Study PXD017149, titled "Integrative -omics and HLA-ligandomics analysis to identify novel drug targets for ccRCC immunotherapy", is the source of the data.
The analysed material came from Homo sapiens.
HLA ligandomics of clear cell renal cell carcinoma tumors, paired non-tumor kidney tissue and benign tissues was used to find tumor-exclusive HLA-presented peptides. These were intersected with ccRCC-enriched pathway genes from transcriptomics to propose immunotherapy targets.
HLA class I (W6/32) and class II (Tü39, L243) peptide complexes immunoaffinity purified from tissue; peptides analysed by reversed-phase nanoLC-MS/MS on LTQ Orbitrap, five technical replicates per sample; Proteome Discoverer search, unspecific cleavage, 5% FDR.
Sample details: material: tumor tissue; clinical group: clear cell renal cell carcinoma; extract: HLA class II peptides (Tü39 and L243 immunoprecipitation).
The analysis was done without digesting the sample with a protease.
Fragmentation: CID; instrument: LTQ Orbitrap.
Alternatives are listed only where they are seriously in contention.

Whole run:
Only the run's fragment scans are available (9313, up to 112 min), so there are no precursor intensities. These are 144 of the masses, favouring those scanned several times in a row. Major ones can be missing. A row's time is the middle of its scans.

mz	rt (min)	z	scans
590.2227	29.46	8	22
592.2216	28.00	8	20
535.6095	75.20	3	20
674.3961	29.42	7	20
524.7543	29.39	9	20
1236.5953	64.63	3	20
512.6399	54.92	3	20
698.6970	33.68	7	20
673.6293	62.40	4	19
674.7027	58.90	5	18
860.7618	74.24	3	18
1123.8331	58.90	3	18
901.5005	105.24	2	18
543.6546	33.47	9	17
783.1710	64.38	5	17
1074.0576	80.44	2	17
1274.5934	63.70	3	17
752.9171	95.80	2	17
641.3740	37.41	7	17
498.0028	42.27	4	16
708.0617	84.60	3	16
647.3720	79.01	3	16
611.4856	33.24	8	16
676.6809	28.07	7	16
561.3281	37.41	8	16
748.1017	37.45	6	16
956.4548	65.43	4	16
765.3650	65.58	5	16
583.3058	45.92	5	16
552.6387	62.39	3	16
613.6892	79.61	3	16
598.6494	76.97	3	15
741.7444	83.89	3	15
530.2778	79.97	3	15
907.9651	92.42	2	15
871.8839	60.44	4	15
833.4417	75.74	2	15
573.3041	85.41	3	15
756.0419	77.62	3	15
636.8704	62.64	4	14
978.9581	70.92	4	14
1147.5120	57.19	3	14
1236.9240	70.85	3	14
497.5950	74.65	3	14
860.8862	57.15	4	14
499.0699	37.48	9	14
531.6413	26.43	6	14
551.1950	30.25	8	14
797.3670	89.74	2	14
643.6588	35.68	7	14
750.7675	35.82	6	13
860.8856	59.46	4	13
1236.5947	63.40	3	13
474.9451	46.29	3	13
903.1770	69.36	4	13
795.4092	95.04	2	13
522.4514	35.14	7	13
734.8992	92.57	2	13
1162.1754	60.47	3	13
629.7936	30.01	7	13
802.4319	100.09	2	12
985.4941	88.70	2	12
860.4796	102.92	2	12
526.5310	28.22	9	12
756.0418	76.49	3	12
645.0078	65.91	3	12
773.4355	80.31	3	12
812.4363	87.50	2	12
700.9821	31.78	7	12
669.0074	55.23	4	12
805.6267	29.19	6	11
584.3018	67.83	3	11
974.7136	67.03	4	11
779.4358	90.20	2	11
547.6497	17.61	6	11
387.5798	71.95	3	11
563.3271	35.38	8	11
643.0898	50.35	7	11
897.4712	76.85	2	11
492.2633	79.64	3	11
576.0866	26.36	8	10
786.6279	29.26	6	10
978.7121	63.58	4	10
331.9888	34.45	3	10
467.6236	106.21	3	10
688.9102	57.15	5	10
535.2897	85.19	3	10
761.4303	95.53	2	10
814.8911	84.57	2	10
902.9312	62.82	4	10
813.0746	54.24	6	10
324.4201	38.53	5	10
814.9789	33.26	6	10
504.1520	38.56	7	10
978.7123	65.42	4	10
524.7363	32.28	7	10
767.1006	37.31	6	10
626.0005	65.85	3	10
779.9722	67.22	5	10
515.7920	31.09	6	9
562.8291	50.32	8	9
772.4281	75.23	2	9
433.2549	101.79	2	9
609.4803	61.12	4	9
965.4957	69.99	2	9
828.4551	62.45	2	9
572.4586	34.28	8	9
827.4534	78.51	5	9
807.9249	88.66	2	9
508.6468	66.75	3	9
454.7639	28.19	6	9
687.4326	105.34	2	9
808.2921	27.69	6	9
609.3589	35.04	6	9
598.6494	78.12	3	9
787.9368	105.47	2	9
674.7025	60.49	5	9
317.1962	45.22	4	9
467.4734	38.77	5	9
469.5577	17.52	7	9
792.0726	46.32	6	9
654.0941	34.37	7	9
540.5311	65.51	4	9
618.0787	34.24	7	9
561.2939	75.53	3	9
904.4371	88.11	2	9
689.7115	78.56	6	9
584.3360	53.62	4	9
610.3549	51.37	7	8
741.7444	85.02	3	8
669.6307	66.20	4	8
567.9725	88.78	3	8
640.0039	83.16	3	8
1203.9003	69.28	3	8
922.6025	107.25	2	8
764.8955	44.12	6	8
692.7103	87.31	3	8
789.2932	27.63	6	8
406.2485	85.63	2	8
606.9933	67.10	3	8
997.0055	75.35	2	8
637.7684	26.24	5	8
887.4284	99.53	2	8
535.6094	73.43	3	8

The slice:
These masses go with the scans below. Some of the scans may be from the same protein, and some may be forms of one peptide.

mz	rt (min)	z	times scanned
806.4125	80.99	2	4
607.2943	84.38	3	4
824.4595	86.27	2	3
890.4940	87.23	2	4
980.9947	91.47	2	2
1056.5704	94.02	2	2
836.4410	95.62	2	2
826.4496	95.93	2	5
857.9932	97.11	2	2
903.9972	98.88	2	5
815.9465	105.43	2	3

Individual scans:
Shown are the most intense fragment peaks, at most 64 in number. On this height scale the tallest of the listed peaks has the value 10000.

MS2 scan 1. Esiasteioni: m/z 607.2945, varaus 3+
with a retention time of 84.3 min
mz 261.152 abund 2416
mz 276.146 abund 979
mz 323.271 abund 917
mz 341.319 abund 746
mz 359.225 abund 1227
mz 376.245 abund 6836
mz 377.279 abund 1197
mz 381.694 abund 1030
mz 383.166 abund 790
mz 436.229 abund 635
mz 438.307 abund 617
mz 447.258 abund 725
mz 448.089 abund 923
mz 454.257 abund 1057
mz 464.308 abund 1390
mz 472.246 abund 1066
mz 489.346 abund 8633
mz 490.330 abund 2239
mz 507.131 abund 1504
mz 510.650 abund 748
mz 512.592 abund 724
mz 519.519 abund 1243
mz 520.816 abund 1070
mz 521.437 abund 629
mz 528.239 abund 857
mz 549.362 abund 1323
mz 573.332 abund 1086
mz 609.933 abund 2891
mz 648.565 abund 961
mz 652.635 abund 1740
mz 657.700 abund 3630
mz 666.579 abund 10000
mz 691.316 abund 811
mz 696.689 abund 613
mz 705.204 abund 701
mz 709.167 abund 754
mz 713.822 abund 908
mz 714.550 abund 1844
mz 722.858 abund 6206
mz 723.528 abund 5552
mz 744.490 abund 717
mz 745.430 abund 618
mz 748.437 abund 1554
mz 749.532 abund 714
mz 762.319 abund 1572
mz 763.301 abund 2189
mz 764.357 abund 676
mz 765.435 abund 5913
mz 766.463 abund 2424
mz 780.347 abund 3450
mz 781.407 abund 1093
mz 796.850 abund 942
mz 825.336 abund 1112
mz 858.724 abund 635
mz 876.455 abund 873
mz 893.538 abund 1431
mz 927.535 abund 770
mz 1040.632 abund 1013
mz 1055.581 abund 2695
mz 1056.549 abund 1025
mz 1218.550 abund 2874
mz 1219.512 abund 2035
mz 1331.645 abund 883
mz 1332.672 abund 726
First choice: NGGFMTTAFQYIIDNK
Estimated confidence: 0.90
Also possible: none close
From: Cathepsin S (CTSS, P25774)
Annotated peaks:
ion	m/z
y2	261.152
y7²⁺	447.258
y4-NH3	472.246
b7-H2O	691.316
y12²⁺	722.858
b8-H2O	762.319
b8-NH3	763.301
y6	765.435
b8	780.347
y7-NH3	876.455
b11	1218.550
b12	1331.645

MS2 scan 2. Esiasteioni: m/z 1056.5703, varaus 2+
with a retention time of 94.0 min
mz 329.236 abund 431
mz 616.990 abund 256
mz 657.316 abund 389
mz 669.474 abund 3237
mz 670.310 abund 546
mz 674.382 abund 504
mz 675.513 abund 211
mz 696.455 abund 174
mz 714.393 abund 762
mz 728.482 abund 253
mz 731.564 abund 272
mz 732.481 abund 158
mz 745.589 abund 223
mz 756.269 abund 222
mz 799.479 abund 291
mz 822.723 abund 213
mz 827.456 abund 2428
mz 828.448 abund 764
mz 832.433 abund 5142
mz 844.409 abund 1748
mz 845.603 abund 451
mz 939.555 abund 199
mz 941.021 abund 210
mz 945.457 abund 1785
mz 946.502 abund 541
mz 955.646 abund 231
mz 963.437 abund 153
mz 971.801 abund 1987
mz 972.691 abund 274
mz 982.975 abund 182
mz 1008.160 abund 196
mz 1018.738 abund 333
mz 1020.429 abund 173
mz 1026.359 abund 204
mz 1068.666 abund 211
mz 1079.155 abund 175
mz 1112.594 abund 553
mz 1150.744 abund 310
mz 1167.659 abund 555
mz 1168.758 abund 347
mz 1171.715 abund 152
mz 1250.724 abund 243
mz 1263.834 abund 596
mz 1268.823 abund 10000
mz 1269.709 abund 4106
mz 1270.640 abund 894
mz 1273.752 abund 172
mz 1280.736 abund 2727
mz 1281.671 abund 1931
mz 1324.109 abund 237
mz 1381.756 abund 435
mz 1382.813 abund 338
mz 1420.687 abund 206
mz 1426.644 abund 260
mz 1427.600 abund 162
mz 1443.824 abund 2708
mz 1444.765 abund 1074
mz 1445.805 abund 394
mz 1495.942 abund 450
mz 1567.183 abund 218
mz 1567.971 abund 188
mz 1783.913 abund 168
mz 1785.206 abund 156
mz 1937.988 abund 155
First choice: VAPFMANIPLLLYPQDGPR
Estimated confidence: 0.55
Also possible: none close
From: Prosaposin (PSAP, P07602), if the peptide is right
Annotated peaks:
ion	m/z
b8	844.409
y8	945.457
b11	1167.659
y11-H2O	1250.724
b12	1280.736
y12	1381.756
b13	1443.824
b16	1783.913
b18	1937.988

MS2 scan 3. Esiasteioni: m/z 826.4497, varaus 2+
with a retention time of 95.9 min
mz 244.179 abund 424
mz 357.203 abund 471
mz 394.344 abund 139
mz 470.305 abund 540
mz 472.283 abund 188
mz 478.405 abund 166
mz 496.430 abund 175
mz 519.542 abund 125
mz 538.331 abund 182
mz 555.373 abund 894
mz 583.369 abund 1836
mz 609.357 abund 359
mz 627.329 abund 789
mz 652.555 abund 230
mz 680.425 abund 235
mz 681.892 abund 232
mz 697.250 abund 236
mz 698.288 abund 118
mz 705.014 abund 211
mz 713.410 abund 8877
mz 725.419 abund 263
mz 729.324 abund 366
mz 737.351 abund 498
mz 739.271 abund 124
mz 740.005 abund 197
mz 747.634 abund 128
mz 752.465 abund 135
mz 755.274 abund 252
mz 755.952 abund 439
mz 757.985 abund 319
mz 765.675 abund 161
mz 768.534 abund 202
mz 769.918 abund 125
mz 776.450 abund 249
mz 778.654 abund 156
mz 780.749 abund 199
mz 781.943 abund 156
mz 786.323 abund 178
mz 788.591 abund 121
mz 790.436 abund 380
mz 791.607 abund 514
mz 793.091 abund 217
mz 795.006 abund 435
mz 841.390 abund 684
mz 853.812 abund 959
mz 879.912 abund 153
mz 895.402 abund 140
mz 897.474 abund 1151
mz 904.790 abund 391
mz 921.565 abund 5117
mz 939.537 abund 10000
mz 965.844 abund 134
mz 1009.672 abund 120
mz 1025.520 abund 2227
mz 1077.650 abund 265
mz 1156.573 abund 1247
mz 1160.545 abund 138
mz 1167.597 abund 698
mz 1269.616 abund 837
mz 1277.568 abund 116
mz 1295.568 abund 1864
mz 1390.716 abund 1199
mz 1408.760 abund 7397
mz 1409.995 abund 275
First choice: ATPLLMQALPMGALPQ
Estimated confidence: 0.90
Also possible: none close
From: HLA class II histocompatibility antigen gamma chain (CD74, P04233)
Annotated peaks:
ion	m/z
y3	357.203
b6-H2O	609.357
b6	627.329
y9	897.474
b9	939.537
y10	1025.520
y11	1156.573
b11	1167.597
y12	1269.616
b14-H2O	1390.716
b14	1408.760

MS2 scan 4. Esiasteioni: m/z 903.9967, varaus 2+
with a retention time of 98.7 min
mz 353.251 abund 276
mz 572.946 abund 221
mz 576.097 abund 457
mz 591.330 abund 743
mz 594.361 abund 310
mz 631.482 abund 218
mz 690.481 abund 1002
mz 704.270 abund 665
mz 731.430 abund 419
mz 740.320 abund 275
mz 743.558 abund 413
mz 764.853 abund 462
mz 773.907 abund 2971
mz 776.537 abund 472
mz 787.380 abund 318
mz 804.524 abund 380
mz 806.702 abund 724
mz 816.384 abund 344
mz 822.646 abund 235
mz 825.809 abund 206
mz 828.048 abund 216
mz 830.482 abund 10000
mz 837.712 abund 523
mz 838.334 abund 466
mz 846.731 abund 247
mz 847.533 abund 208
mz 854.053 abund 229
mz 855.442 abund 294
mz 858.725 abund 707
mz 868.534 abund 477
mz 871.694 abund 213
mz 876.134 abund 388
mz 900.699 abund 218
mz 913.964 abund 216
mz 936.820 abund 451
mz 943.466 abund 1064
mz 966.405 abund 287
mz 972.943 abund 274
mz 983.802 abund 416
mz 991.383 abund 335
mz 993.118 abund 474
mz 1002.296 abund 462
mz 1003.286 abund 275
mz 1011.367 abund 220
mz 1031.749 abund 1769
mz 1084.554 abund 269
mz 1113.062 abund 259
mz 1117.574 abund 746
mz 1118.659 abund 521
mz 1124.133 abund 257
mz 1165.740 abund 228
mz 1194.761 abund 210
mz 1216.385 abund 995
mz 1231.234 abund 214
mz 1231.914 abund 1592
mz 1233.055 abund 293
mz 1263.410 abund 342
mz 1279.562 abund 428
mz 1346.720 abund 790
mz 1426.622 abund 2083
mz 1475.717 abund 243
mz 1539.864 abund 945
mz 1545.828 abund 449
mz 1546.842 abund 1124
First choice: GPILPIVNVQSLDEAIE
Estimated confidence: 0.90
Also possible: none close
From: Aldehyde dehydrogenase family 3 member B1 (ALDH3B1, P43353)
Annotated peaks:
ion	m/z
b7	690.481
b8	804.524
y10	1117.574
b11	1118.659
b13	1346.720
y14	1539.864
b15	1546.842

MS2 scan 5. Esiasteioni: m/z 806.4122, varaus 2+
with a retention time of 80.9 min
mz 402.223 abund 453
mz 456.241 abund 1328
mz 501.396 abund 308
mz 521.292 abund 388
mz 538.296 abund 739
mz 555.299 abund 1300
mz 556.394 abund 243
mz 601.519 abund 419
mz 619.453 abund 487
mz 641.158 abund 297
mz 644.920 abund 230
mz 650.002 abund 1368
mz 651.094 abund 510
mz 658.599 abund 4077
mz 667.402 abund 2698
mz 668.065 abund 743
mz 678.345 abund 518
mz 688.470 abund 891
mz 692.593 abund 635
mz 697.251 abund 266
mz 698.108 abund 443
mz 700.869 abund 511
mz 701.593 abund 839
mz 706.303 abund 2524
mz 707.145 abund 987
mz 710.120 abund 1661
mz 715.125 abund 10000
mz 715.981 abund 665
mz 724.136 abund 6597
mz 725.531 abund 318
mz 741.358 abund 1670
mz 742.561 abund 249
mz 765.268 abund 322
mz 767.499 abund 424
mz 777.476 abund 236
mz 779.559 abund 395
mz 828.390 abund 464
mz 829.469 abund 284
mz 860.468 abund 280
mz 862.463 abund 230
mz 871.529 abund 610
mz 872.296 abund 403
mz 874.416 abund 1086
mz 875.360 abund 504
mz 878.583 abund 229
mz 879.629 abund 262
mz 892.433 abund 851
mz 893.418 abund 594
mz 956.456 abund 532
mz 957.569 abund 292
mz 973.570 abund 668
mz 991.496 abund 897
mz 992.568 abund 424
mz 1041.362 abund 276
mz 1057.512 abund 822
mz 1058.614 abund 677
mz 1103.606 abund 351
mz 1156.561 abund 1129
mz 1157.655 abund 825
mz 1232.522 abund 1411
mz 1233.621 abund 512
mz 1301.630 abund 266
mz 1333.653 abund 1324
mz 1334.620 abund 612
First choice: NQNVVWSKFETIF
Estimated confidence: 0.90
Also possible: none close
From: Adenosine deaminase 2 (ADA2, Q9NZK5)
Annotated peaks:
ion	m/z
b5	555.299
b6	741.358
b7	828.390
b8	956.456
y8	1057.512
b9	1103.606
y9	1156.561
b11	1333.653

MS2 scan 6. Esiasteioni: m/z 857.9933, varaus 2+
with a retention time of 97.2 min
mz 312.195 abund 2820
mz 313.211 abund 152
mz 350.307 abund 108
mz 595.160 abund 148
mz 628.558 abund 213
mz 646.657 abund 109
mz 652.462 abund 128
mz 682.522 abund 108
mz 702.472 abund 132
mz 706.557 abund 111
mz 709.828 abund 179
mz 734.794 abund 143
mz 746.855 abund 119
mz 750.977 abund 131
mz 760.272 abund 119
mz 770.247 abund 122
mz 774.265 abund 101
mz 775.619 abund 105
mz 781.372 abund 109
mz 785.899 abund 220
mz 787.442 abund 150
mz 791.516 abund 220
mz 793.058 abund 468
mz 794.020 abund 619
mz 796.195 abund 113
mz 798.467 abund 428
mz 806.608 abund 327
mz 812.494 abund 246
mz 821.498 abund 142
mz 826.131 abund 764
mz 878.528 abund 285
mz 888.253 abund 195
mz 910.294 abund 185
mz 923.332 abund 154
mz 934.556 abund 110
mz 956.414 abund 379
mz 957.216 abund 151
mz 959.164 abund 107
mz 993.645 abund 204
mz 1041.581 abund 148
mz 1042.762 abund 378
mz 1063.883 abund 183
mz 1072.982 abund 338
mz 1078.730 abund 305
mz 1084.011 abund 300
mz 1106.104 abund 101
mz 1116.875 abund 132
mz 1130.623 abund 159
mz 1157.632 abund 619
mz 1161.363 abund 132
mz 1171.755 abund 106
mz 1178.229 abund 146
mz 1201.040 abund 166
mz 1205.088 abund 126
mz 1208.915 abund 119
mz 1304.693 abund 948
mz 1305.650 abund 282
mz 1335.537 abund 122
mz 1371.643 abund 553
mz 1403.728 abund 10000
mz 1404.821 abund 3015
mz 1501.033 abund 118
First choice: LALLQLKDFDFVPPV
Estimated confidence: 0.60
Also possible: none close
From: Complement C3 (C3, P01024), if the peptide is right
Annotated peaks:
ion	m/z
y3	312.195
b6	652.462
b8-NH3	878.528
b10	1157.632
b11	1304.693

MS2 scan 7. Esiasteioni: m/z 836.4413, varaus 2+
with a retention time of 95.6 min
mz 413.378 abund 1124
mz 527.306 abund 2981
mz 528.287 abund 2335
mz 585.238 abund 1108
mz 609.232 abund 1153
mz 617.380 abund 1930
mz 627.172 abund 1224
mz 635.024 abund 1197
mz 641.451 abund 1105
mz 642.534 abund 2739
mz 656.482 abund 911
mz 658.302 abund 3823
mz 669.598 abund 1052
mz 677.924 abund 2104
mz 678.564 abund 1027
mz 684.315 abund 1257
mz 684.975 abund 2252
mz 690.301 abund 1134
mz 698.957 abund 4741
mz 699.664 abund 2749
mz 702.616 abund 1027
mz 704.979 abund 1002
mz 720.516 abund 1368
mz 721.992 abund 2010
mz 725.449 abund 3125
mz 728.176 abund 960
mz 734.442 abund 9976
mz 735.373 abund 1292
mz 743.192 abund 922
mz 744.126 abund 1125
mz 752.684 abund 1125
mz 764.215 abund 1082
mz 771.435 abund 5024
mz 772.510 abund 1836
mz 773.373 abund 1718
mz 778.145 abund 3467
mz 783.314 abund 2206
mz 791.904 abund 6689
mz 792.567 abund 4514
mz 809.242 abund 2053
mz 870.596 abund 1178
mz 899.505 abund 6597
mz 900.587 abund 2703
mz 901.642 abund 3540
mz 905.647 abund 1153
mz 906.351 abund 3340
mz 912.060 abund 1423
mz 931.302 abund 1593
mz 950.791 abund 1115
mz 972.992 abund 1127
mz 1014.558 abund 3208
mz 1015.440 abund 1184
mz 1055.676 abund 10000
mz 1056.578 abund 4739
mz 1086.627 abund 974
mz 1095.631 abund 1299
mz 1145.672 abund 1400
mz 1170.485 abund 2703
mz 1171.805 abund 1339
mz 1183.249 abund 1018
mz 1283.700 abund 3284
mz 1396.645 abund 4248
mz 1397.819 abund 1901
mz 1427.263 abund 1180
First choice: DARALMLQGVDLLADA
Estimated confidence: 0.90
Also possible: none close
From: 60 kDa heat shock protein, mitochondrial (HSPD1, P10809)
Annotated peaks:
ion	m/z
b5	527.306
b10²⁺	528.287
b14²⁺	734.442
b7	771.435
y8	773.373
b15²⁺	791.904
b8	899.505
y10	1014.558
b12	1283.700

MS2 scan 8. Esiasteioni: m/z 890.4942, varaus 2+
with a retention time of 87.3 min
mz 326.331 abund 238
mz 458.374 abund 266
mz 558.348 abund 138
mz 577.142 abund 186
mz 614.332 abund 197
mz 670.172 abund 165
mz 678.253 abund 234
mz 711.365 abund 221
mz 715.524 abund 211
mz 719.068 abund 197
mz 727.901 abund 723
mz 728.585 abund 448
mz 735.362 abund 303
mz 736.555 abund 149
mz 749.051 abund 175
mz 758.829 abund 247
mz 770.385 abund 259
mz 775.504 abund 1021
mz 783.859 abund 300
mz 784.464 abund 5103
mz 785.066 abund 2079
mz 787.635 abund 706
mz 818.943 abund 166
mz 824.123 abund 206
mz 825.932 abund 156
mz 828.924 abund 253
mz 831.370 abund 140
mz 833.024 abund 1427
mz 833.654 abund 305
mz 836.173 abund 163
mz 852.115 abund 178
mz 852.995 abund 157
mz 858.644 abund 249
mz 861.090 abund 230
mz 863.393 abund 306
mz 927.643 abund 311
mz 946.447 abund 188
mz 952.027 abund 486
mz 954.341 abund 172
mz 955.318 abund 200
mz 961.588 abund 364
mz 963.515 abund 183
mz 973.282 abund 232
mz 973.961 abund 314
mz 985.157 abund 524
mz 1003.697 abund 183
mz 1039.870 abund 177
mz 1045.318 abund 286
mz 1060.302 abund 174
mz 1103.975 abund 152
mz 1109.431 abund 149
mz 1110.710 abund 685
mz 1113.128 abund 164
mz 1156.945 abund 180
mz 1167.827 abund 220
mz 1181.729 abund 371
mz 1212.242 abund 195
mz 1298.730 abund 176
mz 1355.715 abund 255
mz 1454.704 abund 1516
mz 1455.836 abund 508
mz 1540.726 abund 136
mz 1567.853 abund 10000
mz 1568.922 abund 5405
First choice: RAPFAAPSPFAELVLPP
Estimated confidence: 0.90
Also possible: none close
From: Thymidine phosphorylase (TYMP, P19971)
Annotated peaks:
ion	m/z
b6	614.332
b7	711.365
b14²⁺	727.901
b15²⁺	784.464
b13	1355.715
y14	1455.836
b15	1567.853

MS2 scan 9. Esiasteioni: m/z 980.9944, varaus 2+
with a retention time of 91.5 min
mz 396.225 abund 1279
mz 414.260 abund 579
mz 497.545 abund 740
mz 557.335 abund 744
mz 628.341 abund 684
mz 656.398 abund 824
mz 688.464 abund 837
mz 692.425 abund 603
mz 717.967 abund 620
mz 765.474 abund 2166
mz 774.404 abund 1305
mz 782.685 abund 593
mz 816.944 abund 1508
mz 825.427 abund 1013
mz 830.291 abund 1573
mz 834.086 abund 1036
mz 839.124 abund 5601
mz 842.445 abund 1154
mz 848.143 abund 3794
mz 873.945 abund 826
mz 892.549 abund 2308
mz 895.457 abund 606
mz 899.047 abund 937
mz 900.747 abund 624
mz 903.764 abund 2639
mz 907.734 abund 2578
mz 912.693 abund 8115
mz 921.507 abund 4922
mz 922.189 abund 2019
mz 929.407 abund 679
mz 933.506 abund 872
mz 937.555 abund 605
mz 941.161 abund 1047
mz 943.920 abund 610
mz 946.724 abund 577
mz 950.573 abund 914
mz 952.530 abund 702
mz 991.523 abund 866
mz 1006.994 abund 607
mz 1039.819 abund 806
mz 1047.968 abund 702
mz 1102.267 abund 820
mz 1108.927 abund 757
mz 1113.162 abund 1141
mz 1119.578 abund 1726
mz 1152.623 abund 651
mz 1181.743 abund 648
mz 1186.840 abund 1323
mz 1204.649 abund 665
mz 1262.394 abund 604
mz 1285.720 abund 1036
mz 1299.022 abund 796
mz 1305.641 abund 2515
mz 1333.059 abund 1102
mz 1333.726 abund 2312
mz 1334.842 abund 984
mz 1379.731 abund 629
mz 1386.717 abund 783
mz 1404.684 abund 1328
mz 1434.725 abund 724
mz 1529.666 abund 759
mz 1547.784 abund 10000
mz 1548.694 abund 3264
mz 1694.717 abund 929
First choice: TNQNVVWSKFETIFFT
Estimated confidence: 0.90
Also possible: none close
From: Adenosine deaminase 2 (ADA2, Q9NZK5)
Annotated peaks:
ion	m/z
y5	628.341
b13²⁺	774.404
b7-NH3	825.427
b7	842.445
b15²⁺	921.507
y9	1119.578
b10	1204.649
y10	1305.641
y11-H2O	1386.717
y11	1404.684
b12	1434.725
b13	1547.784

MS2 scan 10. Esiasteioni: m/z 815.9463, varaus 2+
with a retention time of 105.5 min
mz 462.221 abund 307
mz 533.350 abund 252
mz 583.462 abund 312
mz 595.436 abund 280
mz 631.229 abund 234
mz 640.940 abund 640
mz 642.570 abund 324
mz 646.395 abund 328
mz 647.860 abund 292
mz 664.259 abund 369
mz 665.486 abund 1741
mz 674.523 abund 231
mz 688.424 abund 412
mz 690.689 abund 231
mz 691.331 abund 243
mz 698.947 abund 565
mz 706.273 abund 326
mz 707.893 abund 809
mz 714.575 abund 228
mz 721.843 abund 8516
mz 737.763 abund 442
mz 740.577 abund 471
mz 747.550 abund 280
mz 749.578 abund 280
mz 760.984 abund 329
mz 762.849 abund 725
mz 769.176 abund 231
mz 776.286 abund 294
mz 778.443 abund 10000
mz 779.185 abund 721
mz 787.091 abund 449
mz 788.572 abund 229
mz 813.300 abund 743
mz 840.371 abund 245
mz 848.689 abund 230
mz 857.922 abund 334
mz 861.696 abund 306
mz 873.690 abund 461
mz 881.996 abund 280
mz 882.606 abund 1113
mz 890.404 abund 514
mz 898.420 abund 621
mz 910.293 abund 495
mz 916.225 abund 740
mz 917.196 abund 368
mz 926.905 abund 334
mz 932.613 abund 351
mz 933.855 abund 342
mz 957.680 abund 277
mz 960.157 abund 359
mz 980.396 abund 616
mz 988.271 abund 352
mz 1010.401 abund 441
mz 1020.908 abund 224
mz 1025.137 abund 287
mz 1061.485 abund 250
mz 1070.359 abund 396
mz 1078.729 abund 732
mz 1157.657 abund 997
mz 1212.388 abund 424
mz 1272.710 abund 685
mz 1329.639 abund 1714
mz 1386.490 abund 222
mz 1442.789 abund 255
First choice: [Gln->pyro-Glu]-QPGITFIAAKFDGILG
Estimated confidence: 0.90
Also possible: none close
From: Cathepsin D (CTSD, P07339)
Annotated peaks:
ion	m/z
b15²⁺	778.443
b11	1157.657
b14	1442.789

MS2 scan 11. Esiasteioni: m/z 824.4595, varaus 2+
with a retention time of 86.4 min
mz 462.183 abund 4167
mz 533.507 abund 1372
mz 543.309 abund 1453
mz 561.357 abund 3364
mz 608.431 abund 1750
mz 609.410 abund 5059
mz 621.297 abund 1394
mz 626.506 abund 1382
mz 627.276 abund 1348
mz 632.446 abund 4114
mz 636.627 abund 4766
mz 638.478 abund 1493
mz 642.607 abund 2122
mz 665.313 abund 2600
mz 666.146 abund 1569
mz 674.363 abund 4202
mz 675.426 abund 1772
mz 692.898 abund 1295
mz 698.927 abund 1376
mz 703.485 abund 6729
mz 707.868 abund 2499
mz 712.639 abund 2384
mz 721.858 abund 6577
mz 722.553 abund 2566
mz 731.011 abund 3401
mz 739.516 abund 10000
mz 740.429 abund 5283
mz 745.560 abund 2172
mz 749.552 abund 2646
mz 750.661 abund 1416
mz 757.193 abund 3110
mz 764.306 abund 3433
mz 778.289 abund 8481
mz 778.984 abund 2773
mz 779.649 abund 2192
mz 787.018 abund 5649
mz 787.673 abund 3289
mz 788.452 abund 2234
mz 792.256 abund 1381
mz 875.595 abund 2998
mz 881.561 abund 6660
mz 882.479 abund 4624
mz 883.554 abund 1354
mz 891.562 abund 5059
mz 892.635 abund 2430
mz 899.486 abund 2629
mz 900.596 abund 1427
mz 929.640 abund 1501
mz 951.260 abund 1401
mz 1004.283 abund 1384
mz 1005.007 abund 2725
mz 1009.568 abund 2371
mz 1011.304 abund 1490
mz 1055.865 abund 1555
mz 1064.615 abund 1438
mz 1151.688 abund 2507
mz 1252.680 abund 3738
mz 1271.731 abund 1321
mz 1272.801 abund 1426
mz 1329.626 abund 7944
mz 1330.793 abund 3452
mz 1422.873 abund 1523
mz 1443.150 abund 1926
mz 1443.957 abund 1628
First choice: QPGITFIAAKFDGILG
Estimated confidence: 0.60
Also possible: none close
From: Cathepsin D (CTSD, P07339), if the peptide is right
Annotated peaks:
ion	m/z
y13-H2O²⁺	674.363
b9-NH3	882.479
b9	899.486
b10-H2O	1009.568
y11	1151.688
y12	1252.680

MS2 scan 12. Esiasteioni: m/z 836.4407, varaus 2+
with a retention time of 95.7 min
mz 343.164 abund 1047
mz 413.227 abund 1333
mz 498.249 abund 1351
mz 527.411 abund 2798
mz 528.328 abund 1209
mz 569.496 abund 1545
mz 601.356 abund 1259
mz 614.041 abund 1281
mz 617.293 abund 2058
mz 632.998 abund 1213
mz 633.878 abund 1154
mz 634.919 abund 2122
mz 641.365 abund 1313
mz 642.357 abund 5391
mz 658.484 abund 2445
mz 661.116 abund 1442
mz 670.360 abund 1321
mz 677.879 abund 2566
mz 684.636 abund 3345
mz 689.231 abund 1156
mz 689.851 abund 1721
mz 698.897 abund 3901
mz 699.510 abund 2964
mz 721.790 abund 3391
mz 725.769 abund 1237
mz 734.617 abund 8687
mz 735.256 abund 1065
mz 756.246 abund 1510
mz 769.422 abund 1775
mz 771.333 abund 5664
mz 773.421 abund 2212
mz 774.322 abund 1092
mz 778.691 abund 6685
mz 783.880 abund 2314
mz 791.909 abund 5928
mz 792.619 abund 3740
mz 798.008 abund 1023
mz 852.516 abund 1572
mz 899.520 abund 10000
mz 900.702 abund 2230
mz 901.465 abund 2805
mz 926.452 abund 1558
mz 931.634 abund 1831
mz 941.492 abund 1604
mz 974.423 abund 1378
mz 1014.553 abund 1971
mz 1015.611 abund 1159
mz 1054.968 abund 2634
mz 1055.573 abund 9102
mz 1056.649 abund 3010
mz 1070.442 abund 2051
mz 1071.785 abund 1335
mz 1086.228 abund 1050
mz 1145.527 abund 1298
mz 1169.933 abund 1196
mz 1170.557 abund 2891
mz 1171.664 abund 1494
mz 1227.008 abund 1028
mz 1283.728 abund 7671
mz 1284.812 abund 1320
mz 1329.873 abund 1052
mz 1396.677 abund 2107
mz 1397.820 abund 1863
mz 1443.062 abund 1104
First choice: DARALMLQGVDLLADA
Estimated confidence: 0.99
Also possible: none close
From: 60 kDa heat shock protein, mitochondrial (HSPD1, P10809)
Annotated peaks:
ion	m/z
b3	343.164
y6	617.293
b12²⁺	642.357
b13²⁺	698.897
y8	773.421
b15²⁺	791.909
y9	901.465
y10	1014.553
b10	1055.573
b11	1170.557
b12	1283.728

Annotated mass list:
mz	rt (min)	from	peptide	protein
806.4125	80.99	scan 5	NQNVVWSKFETIF	ADA2
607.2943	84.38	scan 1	NGGFMTTAFQYIIDNK	CTSS
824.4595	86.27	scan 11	QPGITFIAAKFDGILG (uncertain)	CTSD, if the peptide is right
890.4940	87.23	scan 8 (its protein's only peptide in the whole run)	RAPFAAPSPFAELVLPP	TYMP (rests on one peptide)
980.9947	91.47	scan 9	TNQNVVWSKFETIFFT	ADA2
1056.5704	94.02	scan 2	VAPFMANIPLLLYPQDGPR (uncertain)	PSAP, if the peptide is right
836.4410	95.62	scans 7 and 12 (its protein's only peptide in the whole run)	DARALMLQGVDLLADA	HSPD1 (rests on one peptide)
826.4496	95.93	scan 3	ATPLLMQALPMGALPQ	CD74
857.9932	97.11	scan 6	LALLQLKDFDFVPPV (uncertain)	C3, if the peptide is right
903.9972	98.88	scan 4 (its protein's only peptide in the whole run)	GPILPIVNVQSLDEAIE	ALDH3B1 (rests on one peptide)
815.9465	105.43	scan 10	[Gln->pyro-Glu]-QPGITFIAAKFDGILG	CTSD

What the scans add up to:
- Scans 5 and 9: 2 peptides of Adenosine deaminase 2 (ADA2, Q9NZK5). These scans cover residues 198-213 of its 511 residues.